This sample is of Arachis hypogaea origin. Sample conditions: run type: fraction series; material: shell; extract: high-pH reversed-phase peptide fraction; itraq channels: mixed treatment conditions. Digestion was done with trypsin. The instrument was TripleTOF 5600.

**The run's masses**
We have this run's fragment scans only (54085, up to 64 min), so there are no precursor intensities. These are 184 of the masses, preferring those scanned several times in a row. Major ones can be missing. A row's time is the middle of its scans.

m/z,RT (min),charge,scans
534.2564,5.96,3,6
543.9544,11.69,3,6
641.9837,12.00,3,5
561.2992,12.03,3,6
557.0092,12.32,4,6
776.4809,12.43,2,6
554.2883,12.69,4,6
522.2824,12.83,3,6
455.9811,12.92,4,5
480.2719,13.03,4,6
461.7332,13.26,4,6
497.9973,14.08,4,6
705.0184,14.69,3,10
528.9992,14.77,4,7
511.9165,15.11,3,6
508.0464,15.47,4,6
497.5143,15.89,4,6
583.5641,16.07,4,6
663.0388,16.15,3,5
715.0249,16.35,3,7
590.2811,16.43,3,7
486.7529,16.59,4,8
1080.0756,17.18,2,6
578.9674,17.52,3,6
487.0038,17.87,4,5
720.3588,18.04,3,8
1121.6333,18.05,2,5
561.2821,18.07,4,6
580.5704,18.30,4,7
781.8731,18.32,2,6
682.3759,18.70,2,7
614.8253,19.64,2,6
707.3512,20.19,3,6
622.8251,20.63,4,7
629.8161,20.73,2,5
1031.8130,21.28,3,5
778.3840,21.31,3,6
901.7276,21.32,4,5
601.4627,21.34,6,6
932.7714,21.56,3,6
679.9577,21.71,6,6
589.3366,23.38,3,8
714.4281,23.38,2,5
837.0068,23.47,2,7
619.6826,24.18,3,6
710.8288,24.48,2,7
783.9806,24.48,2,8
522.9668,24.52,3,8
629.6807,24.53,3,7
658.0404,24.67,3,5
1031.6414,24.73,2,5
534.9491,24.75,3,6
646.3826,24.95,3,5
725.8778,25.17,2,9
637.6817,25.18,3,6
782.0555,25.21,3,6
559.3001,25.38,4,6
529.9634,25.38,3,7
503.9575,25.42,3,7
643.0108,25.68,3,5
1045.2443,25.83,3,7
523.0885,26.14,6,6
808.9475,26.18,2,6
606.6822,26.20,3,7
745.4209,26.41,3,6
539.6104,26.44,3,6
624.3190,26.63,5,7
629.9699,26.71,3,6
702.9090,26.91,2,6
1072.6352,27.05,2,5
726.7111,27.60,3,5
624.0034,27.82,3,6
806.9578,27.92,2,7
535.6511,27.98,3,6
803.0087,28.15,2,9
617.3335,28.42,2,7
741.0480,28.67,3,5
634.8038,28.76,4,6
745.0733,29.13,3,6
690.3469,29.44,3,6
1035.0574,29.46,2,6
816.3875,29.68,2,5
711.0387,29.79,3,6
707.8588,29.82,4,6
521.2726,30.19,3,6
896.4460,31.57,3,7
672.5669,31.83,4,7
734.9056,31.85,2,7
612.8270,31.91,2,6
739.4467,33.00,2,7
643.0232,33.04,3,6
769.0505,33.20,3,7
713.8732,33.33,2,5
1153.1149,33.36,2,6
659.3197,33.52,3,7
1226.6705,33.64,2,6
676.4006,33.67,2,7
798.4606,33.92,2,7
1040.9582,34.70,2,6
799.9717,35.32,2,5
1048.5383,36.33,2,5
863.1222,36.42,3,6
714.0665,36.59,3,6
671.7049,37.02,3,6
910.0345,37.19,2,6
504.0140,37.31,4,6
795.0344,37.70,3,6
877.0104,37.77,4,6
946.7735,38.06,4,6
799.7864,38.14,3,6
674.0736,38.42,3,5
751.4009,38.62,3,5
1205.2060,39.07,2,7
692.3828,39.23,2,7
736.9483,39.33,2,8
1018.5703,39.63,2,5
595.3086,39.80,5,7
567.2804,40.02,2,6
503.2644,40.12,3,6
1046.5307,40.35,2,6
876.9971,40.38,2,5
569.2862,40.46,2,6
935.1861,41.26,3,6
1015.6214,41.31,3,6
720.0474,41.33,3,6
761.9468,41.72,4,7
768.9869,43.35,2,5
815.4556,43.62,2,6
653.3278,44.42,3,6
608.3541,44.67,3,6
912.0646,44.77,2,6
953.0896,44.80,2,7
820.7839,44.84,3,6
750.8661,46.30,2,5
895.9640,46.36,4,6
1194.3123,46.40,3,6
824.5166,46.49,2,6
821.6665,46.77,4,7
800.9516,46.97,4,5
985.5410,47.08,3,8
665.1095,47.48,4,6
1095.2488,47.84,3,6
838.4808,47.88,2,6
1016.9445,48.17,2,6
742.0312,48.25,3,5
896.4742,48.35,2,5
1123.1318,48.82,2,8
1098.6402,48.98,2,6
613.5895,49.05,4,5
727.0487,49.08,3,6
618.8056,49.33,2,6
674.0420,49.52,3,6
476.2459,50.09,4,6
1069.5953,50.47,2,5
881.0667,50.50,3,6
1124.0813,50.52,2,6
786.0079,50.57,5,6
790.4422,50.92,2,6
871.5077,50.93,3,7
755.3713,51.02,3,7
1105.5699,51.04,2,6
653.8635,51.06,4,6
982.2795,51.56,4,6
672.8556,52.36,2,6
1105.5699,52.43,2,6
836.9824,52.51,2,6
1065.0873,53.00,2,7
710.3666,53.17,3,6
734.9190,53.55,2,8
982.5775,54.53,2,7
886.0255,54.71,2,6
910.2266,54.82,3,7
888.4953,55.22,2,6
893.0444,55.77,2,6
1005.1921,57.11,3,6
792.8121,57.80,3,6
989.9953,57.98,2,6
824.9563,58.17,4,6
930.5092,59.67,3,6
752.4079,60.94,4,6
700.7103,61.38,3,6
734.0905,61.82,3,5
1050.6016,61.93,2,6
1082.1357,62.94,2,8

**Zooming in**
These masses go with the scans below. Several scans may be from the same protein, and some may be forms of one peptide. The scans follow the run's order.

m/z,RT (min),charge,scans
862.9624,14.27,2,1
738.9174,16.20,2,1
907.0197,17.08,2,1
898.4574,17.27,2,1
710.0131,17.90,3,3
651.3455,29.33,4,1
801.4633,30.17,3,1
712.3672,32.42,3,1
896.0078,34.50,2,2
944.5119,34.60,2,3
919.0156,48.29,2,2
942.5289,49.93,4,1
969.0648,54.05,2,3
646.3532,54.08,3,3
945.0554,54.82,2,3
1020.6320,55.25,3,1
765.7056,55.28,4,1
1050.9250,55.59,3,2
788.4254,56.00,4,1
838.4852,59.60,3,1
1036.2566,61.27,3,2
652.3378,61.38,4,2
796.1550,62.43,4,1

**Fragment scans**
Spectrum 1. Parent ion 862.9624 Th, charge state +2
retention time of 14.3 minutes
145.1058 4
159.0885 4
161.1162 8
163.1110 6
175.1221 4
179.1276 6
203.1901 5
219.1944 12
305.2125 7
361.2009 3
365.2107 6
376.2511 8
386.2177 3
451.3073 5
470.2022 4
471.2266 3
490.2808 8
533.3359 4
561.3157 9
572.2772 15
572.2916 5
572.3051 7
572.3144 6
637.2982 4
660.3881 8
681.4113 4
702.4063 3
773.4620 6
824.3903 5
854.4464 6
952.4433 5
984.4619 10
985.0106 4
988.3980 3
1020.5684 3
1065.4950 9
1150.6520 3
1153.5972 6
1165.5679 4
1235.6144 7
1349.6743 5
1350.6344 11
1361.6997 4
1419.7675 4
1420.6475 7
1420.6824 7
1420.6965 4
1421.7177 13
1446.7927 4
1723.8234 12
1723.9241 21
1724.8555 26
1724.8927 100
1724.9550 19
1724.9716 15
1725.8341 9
Ions assigned: y1 (175.12), intact tag (305.21), b1 (376.25), y3 (386.22), a3 (533.34), y4 (572.29), b4 (660.39), y6 (824.39), precursor-NH3^2+ (854.45), y7 (952.44), y10 (1235.61), y11 (1349.67)
First choice: [iTRAQ8plex]-ANAVIQHDWNPR
Assignment confidence: 90%
From: Mitochondrial outer membrane protein porin (Ahy_A03g010952, A0A445DP69)

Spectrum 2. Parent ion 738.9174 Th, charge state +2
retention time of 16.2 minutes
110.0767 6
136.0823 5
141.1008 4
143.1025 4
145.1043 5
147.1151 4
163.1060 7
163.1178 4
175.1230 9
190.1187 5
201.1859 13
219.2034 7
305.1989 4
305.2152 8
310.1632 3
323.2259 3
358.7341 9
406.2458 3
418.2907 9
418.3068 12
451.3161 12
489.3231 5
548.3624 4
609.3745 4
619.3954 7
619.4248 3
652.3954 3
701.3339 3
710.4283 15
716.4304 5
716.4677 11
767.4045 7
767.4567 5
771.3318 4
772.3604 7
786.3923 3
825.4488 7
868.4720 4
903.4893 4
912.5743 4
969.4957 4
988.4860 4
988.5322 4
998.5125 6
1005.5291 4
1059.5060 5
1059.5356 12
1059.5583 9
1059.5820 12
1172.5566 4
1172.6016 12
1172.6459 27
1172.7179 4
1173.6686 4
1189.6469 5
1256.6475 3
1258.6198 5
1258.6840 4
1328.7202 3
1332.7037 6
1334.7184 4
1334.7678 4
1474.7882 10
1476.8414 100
Ions assigned: y5^2+ (305.20), b1 (418.29), y5 (609.37), b3 (652.40), y6 (710.43), y7 (825.45), b5 (868.47), y8 (988.53), b6 (1005.53), y9 (1059.56), b8 (1189.65), precursor (1476.84)
First choice: [iTRAQ8plex]-LAYDTHAIIR
Assignment confidence: 90%
From: transaldolase (Ahy_B01g053827, A0A445ASR2)

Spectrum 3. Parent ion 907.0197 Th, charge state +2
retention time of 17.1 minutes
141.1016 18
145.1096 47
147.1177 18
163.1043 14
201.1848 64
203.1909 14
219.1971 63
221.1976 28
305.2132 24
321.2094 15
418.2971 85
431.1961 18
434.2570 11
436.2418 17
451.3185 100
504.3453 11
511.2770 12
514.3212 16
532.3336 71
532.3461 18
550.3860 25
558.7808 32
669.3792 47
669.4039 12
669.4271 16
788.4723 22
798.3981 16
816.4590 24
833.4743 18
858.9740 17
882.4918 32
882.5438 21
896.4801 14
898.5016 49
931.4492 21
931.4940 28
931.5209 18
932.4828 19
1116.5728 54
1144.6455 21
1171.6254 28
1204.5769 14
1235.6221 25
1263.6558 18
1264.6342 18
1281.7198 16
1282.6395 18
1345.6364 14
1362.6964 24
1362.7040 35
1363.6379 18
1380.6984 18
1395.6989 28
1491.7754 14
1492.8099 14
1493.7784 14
Ions assigned: intact tag (305.21), b1 (418.30), y1 (451.32), a2 (504.35), b2-H2O (514.32), b2 (532.33), y2 (550.39), b7^2+ (558.78), b3 (669.40), a4 (788.47), b4 (816.46), y5 (882.54), precursor-NH3^2+ (898.50), b5 (931.49), b7 (1116.57), y7 (1144.65), b8 (1263.66), b9 (1362.70)
First choice: [iTRAQ8plex]-LNHFDGQFVK[iTRAQ8plex]
Assignment confidence: 99%
From: Protein disulfide-isomerase (Ahy_B08g094091, A0A444Y833)

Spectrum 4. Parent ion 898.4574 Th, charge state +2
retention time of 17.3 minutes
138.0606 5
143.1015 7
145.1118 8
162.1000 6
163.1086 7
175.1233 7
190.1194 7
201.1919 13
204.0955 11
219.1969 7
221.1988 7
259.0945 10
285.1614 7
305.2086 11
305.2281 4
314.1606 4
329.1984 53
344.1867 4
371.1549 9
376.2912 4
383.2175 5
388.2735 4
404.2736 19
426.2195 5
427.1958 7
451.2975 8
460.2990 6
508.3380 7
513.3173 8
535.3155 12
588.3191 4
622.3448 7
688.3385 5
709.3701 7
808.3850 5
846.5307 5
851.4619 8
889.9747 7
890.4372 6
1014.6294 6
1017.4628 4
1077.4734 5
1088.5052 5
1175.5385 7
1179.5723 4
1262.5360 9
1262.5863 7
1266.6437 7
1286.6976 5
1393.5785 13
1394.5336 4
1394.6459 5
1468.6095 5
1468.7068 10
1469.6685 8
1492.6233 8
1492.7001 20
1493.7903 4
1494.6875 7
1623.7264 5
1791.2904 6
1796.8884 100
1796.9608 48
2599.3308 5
Ions assigned: intact tag (305.21), y3 (329.20), a1 (376.29), b1 (404.27), b2 (535.32), b3 (622.34), b4 (709.37), b6 (851.46), b9 (1266.64)
First choice: [iTRAQ8plex]-VMSSAATWQSNGPR
Assignment confidence: 90%
From: NPH3 domain-containing protein (Ahy_A10g050956, A0A445BAZ1)

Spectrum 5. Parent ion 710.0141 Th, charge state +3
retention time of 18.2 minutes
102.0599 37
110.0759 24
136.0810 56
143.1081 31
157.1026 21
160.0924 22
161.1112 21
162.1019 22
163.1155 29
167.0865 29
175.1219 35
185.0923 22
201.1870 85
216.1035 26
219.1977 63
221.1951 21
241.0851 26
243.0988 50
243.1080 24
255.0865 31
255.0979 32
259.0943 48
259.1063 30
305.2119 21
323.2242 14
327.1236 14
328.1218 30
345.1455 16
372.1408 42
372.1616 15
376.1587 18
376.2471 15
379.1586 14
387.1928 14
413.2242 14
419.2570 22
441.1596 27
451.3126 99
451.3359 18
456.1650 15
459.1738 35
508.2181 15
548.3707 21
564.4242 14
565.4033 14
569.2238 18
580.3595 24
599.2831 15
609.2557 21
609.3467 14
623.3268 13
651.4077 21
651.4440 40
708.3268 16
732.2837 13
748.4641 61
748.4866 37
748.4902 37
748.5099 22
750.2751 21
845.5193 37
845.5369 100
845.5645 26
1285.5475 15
Ions assigned: b2 (243.10), intact tag (305.21), b3 (372.14), b4-H2O (441.16), y1 (451.31), b4 (459.17), b5-H2O (569.22), y3 (651.44), b6-H2O (732.28), y4 (748.49), y5 (845.54)
First choice: [Acetyl]-AEESQYETTTTPPSLK[iTRAQ8plex]
Assignment confidence: 90%
From: Major facilitator superfamily (MFS) profile domain-containing protein (Ahy_A06g030758, A0A445CXA7)

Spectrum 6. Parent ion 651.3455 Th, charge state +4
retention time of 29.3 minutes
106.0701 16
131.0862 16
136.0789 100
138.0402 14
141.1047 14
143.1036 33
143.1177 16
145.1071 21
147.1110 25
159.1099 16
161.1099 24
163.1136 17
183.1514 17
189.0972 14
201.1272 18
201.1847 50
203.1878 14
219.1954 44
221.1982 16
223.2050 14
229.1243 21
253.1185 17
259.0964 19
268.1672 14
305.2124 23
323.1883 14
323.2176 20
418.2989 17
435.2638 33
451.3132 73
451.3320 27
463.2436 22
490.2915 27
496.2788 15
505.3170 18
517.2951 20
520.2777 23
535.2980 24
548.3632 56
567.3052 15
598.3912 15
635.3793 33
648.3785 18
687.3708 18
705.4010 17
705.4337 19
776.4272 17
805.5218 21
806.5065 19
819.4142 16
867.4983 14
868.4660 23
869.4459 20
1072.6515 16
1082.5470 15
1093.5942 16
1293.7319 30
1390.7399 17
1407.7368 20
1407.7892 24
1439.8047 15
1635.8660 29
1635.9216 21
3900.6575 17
Ions assigned: intact tag (305.21), b2-H2O (517.30), b2 (535.30), b3 (648.38), b4 (705.40), b5 (868.47), b7 (1082.55), y9 (1293.73), y10-NH3 (1390.74), y10 (1407.79), y12 (1635.87)
First choice: [iTRAQ8plex]-ETLGYVDINLSDAVSNK[iTRAQ8plex]R
Assignment confidence: 85%
From: Synaptotagmin-2 (Ahy_A06g026212, A0A445CJT8)

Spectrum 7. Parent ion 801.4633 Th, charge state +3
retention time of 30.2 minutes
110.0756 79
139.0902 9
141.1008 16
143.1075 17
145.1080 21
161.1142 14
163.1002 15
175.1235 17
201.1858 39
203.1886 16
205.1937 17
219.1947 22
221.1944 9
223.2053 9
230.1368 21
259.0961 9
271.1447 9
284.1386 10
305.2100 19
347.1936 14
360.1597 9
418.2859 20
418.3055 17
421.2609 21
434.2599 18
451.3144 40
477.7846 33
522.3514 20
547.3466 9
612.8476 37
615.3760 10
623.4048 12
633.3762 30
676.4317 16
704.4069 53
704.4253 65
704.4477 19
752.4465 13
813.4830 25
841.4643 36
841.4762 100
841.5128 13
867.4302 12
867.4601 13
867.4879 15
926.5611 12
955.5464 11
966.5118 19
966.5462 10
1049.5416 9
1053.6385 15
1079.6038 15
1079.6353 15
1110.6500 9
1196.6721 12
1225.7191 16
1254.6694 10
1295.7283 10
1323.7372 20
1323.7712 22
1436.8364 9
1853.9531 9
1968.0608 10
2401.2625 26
Ions assigned: intact tag (305.21), b1 (418.29), y1 (451.31), b7^2+ (477.78), y2 (522.35), b10^2+ (612.85), b4-H2O (615.38), y3 (623.40), b4 (633.38), b5 (704.43), y4 (752.45), a6 (813.48), y13-NH3^2+ (841.46), b6 (841.48), y5 (867.46), y6 (966.55), b8 (1053.64), y7 (1079.64), b9 (1110.65), b11 (1323.77), b12 (1436.84), y17-NH3 (1968.06)
First choice: [iTRAQ8plex]-LASGAHIVGNVIVDETAK[iTRAQ8plex]
Assignment confidence: 99%
From: mannose-1-phosphate guanylyltransferase (Ahy_A07g032032, A0A444YCY5)

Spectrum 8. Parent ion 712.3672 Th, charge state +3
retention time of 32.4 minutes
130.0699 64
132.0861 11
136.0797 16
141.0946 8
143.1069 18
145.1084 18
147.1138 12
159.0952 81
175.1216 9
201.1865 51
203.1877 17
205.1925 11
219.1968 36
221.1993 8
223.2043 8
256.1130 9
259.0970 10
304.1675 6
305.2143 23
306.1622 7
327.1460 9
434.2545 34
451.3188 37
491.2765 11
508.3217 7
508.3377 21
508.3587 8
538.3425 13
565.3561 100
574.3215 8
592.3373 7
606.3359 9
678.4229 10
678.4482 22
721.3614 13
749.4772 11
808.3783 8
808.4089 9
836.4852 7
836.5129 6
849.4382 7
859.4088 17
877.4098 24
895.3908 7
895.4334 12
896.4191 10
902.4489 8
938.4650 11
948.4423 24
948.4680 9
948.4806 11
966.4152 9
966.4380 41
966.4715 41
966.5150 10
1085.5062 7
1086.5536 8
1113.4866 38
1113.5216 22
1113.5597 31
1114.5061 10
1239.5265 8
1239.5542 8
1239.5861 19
Ions assigned: intact tag (305.21), b1 (434.25), y1 (451.32), b2 (491.28), y2 (508.34), y3 (565.36), b3-H2O (574.32), y4 (678.45), b4 (721.36), y5 (749.48), b5 (808.41), y6 (836.51), b6-H2O (877.41), b6 (895.43), a7 (938.47), b7-H2O (948.47), b7 (966.47), b8 (1113.52)
First choice: [iTRAQ8plex]-EGTESSAFWSALGGK[iTRAQ8plex]
Assignment confidence: 99%
From: HP domain-containing protein (Ahy_A03g015563, A0A445E0T2)

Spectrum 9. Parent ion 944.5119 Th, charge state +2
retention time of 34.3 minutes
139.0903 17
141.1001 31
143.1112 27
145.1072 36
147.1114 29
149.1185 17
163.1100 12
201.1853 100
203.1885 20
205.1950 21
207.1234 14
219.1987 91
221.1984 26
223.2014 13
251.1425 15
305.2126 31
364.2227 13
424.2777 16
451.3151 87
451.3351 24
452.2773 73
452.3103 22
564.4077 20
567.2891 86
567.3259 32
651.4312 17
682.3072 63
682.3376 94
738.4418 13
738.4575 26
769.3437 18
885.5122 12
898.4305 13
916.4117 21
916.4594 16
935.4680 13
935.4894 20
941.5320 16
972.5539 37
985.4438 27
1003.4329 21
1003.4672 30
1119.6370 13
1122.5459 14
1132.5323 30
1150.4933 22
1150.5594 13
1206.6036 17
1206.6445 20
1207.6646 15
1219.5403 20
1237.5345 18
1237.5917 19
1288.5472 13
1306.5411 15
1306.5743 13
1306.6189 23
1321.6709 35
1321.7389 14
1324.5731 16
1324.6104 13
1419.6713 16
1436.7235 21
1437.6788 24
Ions assigned: intact tag (305.21), a1 (424.28), y1 (451.32), b1 (452.28), y2 (564.41), y3 (651.43), b3 (682.34), y4 (738.46), b5-H2O (898.43), precursor-H2O^2+ (935.49), y6 (972.55), b6-H2O (985.44), b6 (1003.47), y7 (1119.64), b7-H2O (1132.53), y8 (1206.64), b8-H2O (1219.54), b8 (1237.59), b9-H2O (1306.57), y9 (1321.67), b9 (1324.61), b10-H2O (1419.67), y10 (1436.72), b10 (1437.68)
First choice: [iTRAQ8plex]-FDDSFSFSSIK[iTRAQ8plex]
Assignment confidence: 99%
From: Uncharacterized protein (Ahy_B08g094451, A0A444Y8X4)

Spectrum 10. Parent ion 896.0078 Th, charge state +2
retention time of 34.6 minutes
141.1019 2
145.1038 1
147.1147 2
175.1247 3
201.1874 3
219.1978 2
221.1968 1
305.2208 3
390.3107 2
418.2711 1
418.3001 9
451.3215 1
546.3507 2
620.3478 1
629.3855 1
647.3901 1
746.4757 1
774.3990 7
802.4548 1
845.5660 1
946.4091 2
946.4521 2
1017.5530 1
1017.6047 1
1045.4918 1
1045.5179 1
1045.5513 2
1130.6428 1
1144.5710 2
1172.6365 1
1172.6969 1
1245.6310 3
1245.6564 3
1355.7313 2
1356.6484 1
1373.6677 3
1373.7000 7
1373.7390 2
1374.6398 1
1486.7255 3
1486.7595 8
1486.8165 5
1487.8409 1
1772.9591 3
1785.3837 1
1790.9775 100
Ions assigned: b1 (418.30), b2 (546.35), b3-H2O (629.39), b3 (647.39), b4 (746.48), y7 (774.40), y9 (946.45), b7 (1017.60), y10 (1045.52), b8 (1130.64), y11 (1144.57), y12 (1245.63), y13-NH3 (1356.65), y13 (1373.70), b12 (1487.84), precursor (1790.98)
First choice: [iTRAQ8plex]-IQTVVGDIATQGER
Assignment confidence: 50%
Other candidates: [iTRAQ8plex]-IQTVVGDLATQGER (50%)
These differ only by I and L, which have the same mass.
From: C2 domain-containing protein (Ahy_A02g010083, A0A445EJ13)

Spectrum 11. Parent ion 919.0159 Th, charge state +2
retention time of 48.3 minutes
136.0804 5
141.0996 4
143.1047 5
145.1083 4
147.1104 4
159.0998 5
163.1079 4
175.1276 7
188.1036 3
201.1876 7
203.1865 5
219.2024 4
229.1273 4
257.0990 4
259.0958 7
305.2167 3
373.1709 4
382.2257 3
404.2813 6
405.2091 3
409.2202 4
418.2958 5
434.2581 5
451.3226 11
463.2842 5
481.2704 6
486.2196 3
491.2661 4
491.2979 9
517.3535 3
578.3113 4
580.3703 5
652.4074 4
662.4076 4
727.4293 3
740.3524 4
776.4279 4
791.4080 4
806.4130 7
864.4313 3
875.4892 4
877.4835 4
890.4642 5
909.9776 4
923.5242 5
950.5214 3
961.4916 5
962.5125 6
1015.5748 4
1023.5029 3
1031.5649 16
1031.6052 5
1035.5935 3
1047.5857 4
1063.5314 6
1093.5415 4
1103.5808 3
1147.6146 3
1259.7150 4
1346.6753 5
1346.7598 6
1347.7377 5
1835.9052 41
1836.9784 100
Ions assigned: y5 (491.27), b1 (491.30), y9 (875.49), b6 (962.51), y11 (1031.56), y13 (1259.72), b10 (1346.76)
First choice: [iTRAQ8plex]-WSLN[Deamidated]GVTALVTGGTR
Assignment confidence: 25%
From: Tropinone reductase (Ahy_A03g011400, A0A445DQP2), if the peptide is right

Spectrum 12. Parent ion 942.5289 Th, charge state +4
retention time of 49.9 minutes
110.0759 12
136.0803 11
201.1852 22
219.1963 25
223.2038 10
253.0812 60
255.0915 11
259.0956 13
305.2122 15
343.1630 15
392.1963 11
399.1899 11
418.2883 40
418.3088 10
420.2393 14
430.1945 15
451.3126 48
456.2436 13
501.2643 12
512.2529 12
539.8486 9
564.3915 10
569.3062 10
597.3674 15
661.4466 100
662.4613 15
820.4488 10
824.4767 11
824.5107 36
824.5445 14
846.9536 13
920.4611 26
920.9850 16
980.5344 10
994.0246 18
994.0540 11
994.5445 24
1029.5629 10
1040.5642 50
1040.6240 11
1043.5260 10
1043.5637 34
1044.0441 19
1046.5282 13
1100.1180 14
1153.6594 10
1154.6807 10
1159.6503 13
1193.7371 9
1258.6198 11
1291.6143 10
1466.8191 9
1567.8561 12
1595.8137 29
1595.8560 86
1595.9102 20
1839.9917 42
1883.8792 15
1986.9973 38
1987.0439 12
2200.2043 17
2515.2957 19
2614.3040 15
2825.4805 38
Ions assigned: intact tag (305.21), int(PFF) (392.20), b1 (420.24), y1 (451.31), b4^2+ (539.85), y2 (564.39), b5^2+ (597.37), y3 (661.45), y4 (824.51), a2 (824.54), b10^2+ (846.95), b12^2+ (994.02), y15-NH3^2+ (1029.56), y6 (1040.56), b13^2+ (1043.56), b14^2+ (1100.12), y7 (1153.66), b5 (1193.74), b8 (1466.82), a9 (1567.86), b9 (1595.86), b11 (1839.99), b12 (1987.04), b17 (2515.30)
First choice: [iTRAQ8plex]-DK[iTRAQ8plex]LIDESGEPFFVLNSDVISEYPLK[iTRAQ8plex]
Assignment confidence: 99%
From: mannose-1-phosphate guanylyltransferase (Ahy_A07g032032, A0A444YCY5)

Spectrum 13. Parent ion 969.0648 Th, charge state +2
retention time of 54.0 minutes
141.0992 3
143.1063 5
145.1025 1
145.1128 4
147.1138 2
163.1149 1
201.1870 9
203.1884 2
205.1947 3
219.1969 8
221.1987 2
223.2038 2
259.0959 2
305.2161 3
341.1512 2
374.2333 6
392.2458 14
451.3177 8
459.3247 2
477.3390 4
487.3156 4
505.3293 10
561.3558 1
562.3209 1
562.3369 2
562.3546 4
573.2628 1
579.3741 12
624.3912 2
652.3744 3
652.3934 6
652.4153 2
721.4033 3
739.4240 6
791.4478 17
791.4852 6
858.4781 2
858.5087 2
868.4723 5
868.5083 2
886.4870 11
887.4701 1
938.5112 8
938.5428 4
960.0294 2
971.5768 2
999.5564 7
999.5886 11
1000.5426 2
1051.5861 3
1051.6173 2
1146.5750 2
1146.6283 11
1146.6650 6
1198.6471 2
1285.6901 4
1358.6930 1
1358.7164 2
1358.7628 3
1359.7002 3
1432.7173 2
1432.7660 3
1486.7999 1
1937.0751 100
Ions assigned: b1 (392.25), y1 (451.32), a2 (477.34), b2-H2O (487.32), b2 (505.33), y2-NH3 (562.35), y2 (579.37), a3 (624.39), b3 (652.39), b4-H2O (721.40), b4 (739.42), y4 (791.45), b5-H2O (868.47), b5 (886.49), y5 (938.51), precursor-H2O^2+ (960.03), a6 (971.58), b6 (999.59), y6 (1051.62), b7 (1146.67), y8 (1285.69), b9 (1358.72), y9 (1432.77), b10 (1486.80)
First choice: [iTRAQ8plex]-SIFSFIFPDQK[iTRAQ8plex]
Assignment confidence: 99%
From: Mitochondrial outer membrane protein porin (Ahy_A03g010952, A0A445DP69)

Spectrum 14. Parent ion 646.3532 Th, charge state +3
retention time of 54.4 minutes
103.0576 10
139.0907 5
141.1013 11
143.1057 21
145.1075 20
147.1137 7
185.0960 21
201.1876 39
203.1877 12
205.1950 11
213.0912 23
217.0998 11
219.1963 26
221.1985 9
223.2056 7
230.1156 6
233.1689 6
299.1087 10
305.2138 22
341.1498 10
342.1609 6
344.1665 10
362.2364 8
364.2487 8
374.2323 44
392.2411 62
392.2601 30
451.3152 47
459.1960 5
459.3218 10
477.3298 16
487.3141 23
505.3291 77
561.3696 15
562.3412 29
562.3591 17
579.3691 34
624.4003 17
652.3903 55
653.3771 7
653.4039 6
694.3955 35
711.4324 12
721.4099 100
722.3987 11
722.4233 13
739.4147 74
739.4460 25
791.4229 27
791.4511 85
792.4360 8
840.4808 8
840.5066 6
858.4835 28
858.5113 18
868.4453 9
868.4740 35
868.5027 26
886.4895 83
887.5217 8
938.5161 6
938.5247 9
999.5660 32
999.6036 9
The same neutral mass as scan 13, at another charge and at about the same time. Recurring here: that scan's b3, b4, b5, b6, y1, y2, y4 and y5.
Ions assigned: a1 (364.25), b1 (392.24), y1 (451.32), a2 (477.33), b2-H2O (487.31), b2 (505.33), y2-NH3 (562.34), y2 (579.37), a3 (624.40), b3 (652.39), y3 (694.40), a4 (711.43), b4-H2O (721.41), b4 (739.41), y4 (791.45), b5-H2O (868.47), b5 (886.49), y5 (938.52), b6 (999.57)
First choice: [iTRAQ8plex]-SIFSFIFPDQK[iTRAQ8plex]
Assignment confidence: 99%
From: Mitochondrial outer membrane protein porin (Ahy_A03g010952, A0A445DP69)

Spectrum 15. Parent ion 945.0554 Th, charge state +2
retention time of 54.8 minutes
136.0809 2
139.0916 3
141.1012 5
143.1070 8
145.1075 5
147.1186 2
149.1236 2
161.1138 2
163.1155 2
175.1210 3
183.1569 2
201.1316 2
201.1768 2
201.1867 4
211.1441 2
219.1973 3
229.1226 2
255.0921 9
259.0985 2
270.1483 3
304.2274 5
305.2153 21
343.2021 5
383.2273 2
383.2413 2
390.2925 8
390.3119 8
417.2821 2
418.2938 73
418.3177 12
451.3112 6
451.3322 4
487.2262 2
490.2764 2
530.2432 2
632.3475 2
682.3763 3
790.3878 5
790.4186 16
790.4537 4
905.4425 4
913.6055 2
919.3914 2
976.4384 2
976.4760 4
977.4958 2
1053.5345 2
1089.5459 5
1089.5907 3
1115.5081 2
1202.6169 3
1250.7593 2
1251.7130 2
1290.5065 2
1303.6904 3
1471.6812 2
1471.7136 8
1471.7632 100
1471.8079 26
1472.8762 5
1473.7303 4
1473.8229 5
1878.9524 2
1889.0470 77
Ions assigned: y1 (175.12), int(PATL) (383.23), a1 (390.29), b1 (418.29), y4 (490.28), y6 (632.35), y8 (790.42), y9 (905.44), b6 (913.61), y10 (976.48), y11 (1089.59), y13 (1303.69), y15 (1471.81)
First choice: [iTRAQ8plex]-IPATLIADSAAAALMR
Assignment confidence: 99%
From: Methylthioribose-1-phosphate isomerase (Ahy_A08g040718, A0A445C039)

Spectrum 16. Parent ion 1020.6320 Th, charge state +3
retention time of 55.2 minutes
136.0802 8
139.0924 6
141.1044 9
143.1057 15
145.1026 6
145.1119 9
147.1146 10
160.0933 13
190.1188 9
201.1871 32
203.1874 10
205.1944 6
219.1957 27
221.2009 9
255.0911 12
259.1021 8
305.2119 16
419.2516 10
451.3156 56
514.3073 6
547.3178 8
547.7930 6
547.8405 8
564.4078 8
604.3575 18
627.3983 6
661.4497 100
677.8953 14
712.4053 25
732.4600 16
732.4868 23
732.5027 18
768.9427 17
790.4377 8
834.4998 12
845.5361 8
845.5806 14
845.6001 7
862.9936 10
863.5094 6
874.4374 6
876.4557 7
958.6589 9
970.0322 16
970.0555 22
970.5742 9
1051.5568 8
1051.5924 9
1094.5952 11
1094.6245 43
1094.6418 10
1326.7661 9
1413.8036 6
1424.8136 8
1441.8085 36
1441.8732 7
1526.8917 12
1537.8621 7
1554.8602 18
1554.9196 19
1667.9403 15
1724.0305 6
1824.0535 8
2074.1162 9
Ions assigned: intact tag (305.21), b1 (419.25), y1 (451.32), y2 (564.41), b5^2+ (604.36), y3 (661.45), b6^2+ (677.90), b7-H2O^2+ (712.41), y4 (732.49), b8-H2O^2+ (768.94), b9^2+ (834.50), y5 (845.58), y6 (958.66), b12^2+ (970.06), b13^2+ (1051.59), b4 (1094.64), b7-NH3 (1424.81), b7 (1441.81), b8-NH3 (1537.86), b8 (1554.92), b11 (1824.05)
First choice: [iTRAQ8plex]-NK[iTRAQ8plex]QDLFSLLGVDYIIAPLK[iTRAQ8plex]
Assignment confidence: 99%
From: transaldolase (Ahy_B01g053827, A0A445ASR2)

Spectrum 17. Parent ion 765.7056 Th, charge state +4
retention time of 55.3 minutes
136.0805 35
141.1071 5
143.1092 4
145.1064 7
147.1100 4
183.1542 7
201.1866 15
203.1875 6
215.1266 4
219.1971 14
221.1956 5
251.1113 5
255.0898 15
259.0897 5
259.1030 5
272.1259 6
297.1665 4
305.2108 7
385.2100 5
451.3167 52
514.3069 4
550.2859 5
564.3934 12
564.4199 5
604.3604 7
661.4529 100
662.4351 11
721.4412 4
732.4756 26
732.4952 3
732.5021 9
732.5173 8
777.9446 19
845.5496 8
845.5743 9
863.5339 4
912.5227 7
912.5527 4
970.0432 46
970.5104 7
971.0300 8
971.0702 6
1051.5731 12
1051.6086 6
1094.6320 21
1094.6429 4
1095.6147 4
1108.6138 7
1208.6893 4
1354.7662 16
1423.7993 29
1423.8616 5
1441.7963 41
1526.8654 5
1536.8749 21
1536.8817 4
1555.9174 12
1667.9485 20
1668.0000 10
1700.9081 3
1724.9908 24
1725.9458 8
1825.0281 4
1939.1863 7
The same neutral mass as scan 16, at another charge and at about the same time. Recurring here: scan 16's b4, b5^2+, b12^2+, b13^2+, y1, y3, y4 and y5.
Ions assigned: intact tag (305.21), int(LGVD) (385.21), y1 (451.32), y2 (564.39), b5^2+ (604.36), y3 (661.45), y4 (732.50), b8^2+ (777.94), y5 (845.57), b11^2+ (912.55), b12^2+ (970.04), b13^2+ (1051.57), b4 (1094.64), b7-H2O (1423.80), b8-H2O (1536.88), b9 (1668.00), b10 (1724.99)
First choice: [iTRAQ8plex]-NK[iTRAQ8plex]QDLFSLLGVDYIIAPLK[iTRAQ8plex]
Assignment confidence: 99%
From: transaldolase (Ahy_B01g053827, A0A445ASR2)

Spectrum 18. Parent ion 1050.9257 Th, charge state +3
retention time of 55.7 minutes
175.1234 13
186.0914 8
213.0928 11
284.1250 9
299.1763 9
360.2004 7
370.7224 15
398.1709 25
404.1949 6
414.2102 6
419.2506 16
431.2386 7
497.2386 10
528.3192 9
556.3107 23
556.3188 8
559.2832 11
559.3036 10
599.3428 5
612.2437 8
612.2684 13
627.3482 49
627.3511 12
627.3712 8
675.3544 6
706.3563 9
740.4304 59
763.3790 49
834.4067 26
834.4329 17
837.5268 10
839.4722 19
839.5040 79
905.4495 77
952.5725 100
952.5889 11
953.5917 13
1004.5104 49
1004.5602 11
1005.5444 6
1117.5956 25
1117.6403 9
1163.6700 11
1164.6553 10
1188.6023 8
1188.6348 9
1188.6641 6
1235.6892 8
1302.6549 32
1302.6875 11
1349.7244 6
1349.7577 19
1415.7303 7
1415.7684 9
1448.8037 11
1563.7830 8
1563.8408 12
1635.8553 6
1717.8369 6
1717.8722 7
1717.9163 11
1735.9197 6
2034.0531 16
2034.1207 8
Ions assigned: int(PDA) (284.13), y3 (360.20), b4^2+ (370.72), y4-NH3 (414.21), b1 (419.25), y4 (431.24), a2 (528.32), b2 (556.31), y6 (559.30), b3 (627.35), y7 (706.36), b4 (740.43), y8 (763.38), y9 (834.43), b5 (839.50), y10 (905.45), b6 (952.59), y11 (1004.51), y12 (1117.60), b8 (1164.66), y13 (1188.63), b9 (1235.69), y14 (1302.69), b10 (1349.76), y15 (1415.77), b11 (1448.80), b12 (1563.84), b14-H2O (1717.92), b14 (1735.92), b17 (2034.12)
First choice: [iTRAQ8plex]-NHAIVLPDANVDATLNALVAAGFGAAGQR
Assignment confidence: 99%
From: methylmalonate-semialdehyde dehydrogenase (CoA acylating) (Ahy_B03g063331, A0A444ZX37)

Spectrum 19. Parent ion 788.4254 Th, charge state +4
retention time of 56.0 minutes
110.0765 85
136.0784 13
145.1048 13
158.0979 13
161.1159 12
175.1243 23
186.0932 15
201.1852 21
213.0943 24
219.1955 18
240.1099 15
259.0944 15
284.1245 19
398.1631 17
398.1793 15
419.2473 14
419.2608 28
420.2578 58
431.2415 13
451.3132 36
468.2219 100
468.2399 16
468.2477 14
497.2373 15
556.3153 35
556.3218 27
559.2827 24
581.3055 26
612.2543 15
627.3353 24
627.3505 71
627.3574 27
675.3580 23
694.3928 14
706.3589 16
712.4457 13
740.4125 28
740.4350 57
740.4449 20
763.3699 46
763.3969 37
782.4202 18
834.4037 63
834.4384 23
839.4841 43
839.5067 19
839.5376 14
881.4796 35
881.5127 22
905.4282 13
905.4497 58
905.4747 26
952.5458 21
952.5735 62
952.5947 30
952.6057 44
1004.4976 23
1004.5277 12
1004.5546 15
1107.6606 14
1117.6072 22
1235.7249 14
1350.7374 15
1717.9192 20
Same neutral mass as scan 18, at another charge and at about the same time. Recurring here: scan 18's b5, b6, y4, y7, y8, y10, y11 and y12.
Ions assigned: int(PDA) (284.12), b1 (419.26), b5^2+ (420.26), y4 (431.24), int(PDANV) (497.24), b2 (556.32), b3 (627.35), y7 (706.36), a4 (712.45), b4 (740.44), y8 (763.40), b12^2+ (782.42), b5 (839.51), y10 (905.45), b6 (952.59), y11 (1004.53), y12 (1117.61), b9 (1235.72), b14-H2O (1717.92)
First choice: [iTRAQ8plex]-NHAIVLPDANVDATLNALVAAGFGAAGQR
Assignment confidence: 99%
From: methylmalonate-semialdehyde dehydrogenase (CoA acylating) (Ahy_B03g063331, A0A444ZX37)

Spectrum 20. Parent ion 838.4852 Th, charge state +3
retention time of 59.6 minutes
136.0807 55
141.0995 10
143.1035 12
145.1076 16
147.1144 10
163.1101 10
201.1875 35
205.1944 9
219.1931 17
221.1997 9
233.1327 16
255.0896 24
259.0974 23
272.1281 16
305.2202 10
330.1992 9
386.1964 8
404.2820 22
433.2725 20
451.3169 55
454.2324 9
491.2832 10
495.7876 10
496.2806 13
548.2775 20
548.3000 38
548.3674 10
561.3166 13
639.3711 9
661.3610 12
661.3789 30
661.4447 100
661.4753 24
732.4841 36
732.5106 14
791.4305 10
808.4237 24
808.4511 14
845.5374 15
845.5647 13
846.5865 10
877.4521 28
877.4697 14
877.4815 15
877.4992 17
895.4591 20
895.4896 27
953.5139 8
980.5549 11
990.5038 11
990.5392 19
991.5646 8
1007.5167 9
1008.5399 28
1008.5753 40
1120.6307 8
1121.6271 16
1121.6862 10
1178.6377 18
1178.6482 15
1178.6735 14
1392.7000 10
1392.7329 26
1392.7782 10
Relative to scan 17, the neutral mass is about 546.36 Da lighter. The peaks in common include that scan's y1, y3, y4 and y5.
Ions assigned: b1 (433.27), y1 (451.32), b2 (548.30), b3 (661.38), y3 (661.44), y4 (732.48), b4-NH3 (791.43), b4 (808.45), y5 (845.56), b5-H2O (877.47), b5 (895.49), b6-H2O (990.54), b6 (1008.58), b8 (1178.67), b10 (1392.78)
First choice: [iTRAQ8plex]-QDLFSLLGVDYIIAPLK[iTRAQ8plex]
Assignment confidence: 99%
From: transaldolase (Ahy_B01g053827, A0A445ASR2)

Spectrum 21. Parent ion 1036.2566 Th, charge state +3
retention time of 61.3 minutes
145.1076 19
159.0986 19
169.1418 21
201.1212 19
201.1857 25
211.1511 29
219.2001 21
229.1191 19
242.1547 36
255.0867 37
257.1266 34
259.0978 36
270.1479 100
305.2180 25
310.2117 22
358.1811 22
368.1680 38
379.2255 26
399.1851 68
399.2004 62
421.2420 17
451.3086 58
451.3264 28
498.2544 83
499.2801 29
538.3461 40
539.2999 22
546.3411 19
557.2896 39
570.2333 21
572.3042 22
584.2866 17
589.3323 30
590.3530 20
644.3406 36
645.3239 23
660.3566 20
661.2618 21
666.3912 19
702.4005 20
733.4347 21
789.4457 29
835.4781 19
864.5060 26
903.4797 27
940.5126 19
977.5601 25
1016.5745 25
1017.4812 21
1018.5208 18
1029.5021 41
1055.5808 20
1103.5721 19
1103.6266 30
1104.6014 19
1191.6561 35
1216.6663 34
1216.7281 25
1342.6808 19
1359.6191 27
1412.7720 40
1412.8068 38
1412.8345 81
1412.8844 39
Ions assigned: a3 (242.15), b3 (270.15), int(PLV) (310.21), b4 (399.19), b5 (498.25), b6 (645.32), y14-H2O^2+ (733.43), y16^2+ (835.48), y9 (1016.57), b9 (1029.50), y10 (1103.63), y11 (1216.73), y13 (1412.83)
First choice: [Acetyl]-GAVEVFQQQPLVVDAAPVLSLNSLPLGFR
Assignment confidence: 90%
From: NAC domain-containing protein (Ahy_B07g086781, A0A444YAM6)

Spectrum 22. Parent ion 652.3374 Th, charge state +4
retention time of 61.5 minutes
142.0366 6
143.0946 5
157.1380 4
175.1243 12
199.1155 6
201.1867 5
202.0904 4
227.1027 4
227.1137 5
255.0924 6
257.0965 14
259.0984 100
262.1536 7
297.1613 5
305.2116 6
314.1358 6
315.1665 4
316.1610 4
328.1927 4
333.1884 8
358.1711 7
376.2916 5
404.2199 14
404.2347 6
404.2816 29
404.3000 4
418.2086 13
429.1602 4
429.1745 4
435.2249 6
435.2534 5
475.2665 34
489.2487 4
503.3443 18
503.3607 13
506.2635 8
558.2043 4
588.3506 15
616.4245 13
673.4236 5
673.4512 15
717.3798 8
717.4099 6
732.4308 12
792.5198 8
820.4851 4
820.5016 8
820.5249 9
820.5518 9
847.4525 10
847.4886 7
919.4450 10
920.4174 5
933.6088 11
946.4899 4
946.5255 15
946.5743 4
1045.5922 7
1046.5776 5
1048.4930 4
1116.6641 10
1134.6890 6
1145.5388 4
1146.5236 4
Ions assigned: y2 (262.15), intact tag (305.21), int(PES) (314.14), int(LNS) (315.17), y3-NH3 (316.16), y3 (333.19), a1 (376.29), y4 (404.22), b1 (404.28), int(DPES) (429.16), y5 (475.27), b2 (503.34), int(PESDE) (558.20), y6 (588.35), b3 (616.42), b4 (673.45), y7 (717.38), b5 (820.52), y9 (919.45), b6 (933.61), y10 (1048.49), b8-H2O (1116.66), b8 (1134.69), y11 (1145.54)
First choice: [iTRAQ8plex]-VVLGFLNSLVDPESDELAAASR
Assignment confidence: 99%
From: a variant or close relative of Protein disulfide-isomerase (Ahy_B08g094091, A0A444Y833)

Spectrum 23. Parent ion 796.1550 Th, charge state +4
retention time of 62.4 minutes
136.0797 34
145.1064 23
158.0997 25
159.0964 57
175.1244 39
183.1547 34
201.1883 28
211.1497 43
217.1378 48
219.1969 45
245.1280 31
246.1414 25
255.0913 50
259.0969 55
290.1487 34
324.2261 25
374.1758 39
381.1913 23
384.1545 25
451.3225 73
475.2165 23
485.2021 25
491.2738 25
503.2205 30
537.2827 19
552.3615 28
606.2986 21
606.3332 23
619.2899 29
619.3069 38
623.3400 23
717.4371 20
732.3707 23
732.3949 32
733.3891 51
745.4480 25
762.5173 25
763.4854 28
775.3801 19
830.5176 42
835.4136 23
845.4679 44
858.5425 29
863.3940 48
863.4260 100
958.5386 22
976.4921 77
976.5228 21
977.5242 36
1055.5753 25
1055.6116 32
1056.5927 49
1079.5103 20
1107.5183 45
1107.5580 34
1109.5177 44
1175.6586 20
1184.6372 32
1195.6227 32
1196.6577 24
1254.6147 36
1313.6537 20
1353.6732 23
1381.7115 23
Ions assigned: y2 (290.15), int(PLL) (324.23), int(ELM) (374.18), y5 (619.31), y6 (732.39), y14-NH3^2+ (835.41), y7 (845.47), b4 (863.43), y8 (958.54), b5 (976.49), y9 (1055.61), b6 (1107.56), y10 (1184.64), b7 (1254.61), b8 (1353.67)
First choice: [iTRAQ8plex]-WDQELMFVAAEPFEEPLLLSIEDR
Assignment confidence: 99%
From: C2 domain-containing protein (Ahy_A02g010083, A0A445EJ13)

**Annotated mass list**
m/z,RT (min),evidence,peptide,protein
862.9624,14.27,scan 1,[iTRAQ8plex]-ANAVIQHDWNPR,Mitochondrial outer membrane protein porin (A0A445DP69)
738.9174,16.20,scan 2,[iTRAQ8plex]-LAYDTHAIIR,transaldolase (A0A445ASR2)
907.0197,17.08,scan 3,[iTRAQ8plex]-LNHFDGQFVK[iTRAQ8plex],Protein disulfide-isomerase (A0A444Y833)
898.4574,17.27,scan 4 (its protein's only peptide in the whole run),[iTRAQ8plex]-VMSSAATWQSNGPR,NPH3 domain-containing protein (A0A445BAZ1) (rests on one peptide)
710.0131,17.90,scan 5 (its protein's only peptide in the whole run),[Acetyl]-AEESQYETTTTPPSLK[iTRAQ8plex],Major facilitator superfamily (MFS) profile domain-containing protein (A0A445CXA7) (rests on one peptide)
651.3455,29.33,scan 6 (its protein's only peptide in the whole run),[iTRAQ8plex]-ETLGYVDINLSDAVSNK[iTRAQ8plex]R,Synaptotagmin-2 (A0A445CJT8) (rests on one peptide)
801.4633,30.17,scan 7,[iTRAQ8plex]-LASGAHIVGNVIVDETAK[iTRAQ8plex],mannose-1-phosphate guanylyltransferase (A0A444YCY5)
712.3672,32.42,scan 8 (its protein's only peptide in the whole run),[iTRAQ8plex]-EGTESSAFWSALGGK[iTRAQ8plex],HP domain-containing protein (A0A445E0T2) (rests on one peptide)
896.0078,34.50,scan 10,[iTRAQ8plex]-IQTVVGDIATQGER (I or L uncertain),C2 domain-containing protein (A0A445EJ13)
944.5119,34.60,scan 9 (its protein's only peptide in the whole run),[iTRAQ8plex]-FDDSFSFSSIK[iTRAQ8plex],Uncharacterized protein (A0A444Y8X4) (rests on one peptide)
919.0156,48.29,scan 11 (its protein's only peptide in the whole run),[iTRAQ8plex]-WSLN[Deamidated]GVTALVTGGTR (only a guess),"Tropinone reductase (A0A445DQP2), if the peptide is right (rests on one peptide)"
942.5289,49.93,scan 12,[iTRAQ8plex]-DK[iTRAQ8plex]LIDESGEPFFVLNSDVISEYPLK[iTRAQ8plex],mannose-1-phosphate guanylyltransferase (A0A444YCY5)
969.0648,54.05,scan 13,[iTRAQ8plex]-SIFSFIFPDQK[iTRAQ8plex],Mitochondrial outer membrane protein porin (A0A445DP69)
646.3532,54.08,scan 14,[iTRAQ8plex]-SIFSFIFPDQK[iTRAQ8plex],Mitochondrial outer membrane protein porin (A0A445DP69)
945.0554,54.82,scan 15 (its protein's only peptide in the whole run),[iTRAQ8plex]-IPATLIADSAAAALMR,Methylthioribose-1-phosphate isomerase (A0A445C039) (rests on one peptide)
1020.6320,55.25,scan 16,[iTRAQ8plex]-NK[iTRAQ8plex]QDLFSLLGVDYIIAPLK[iTRAQ8plex],transaldolase (A0A445ASR2)
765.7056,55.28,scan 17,[iTRAQ8plex]-NK[iTRAQ8plex]QDLFSLLGVDYIIAPLK[iTRAQ8plex],transaldolase (A0A445ASR2)
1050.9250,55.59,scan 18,[iTRAQ8plex]-NHAIVLPDANVDATLNALVAAGFGAAGQR,methylmalonate-semialdehyde dehydrogenase (CoA acylating) (A0A444ZX37)
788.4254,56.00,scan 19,[iTRAQ8plex]-NHAIVLPDANVDATLNALVAAGFGAAGQR,methylmalonate-semialdehyde dehydrogenase (CoA acylating) (A0A444ZX37)
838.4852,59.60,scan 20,[iTRAQ8plex]-QDLFSLLGVDYIIAPLK[iTRAQ8plex],transaldolase (A0A445ASR2)
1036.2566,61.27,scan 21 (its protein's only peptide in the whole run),[Acetyl]-GAVEVFQQQPLVVDAAPVLSLNSLPLGFR,NAC domain-containing protein (A0A444YAM6) (rests on one peptide)
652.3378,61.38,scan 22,[iTRAQ8plex]-VVLGFLNSLVDPESDELAAASR,a variant or close relative of Protein disulfide-isomerase (A0A444Y833)
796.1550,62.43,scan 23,[iTRAQ8plex]-WDQELMFVAAEPFEEPLLLSIEDR,C2 domain-containing protein (A0A445EJ13)

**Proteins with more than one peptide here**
- Scans 1, 13 and 14: 2 peptides of Mitochondrial outer membrane protein porin (Ahy_A03g010952, A0A445DP69). These scans cover residues 151-161 and 296-307 of its 335 residues.
- Scans 2, 16, 17 and 20: 3 peptides of transaldolase (Ahy_B01g053827, A0A445ASR2). These scans cover residues 165-174 and 315-333 of its 417 residues.
- Scans 3 and 22: 2 peptides of Protein disulfide-isomerase (Ahy_B08g094091, A0A444Y833) or of its close relatives.
- Scans 7 and 12: 2 peptides of mannose-1-phosphate guanylyltransferase (Ahy_A07g032032, A0A444YCY5). These scans cover residues 95-119 and 245-262 of its 361 residues.
- Scans 10 and 23: 2 peptides of C2 domain-containing protein (Ahy_A02g010083, A0A445EJ13). These scans cover residues 478-501 and 920-933 of its 1005 residues.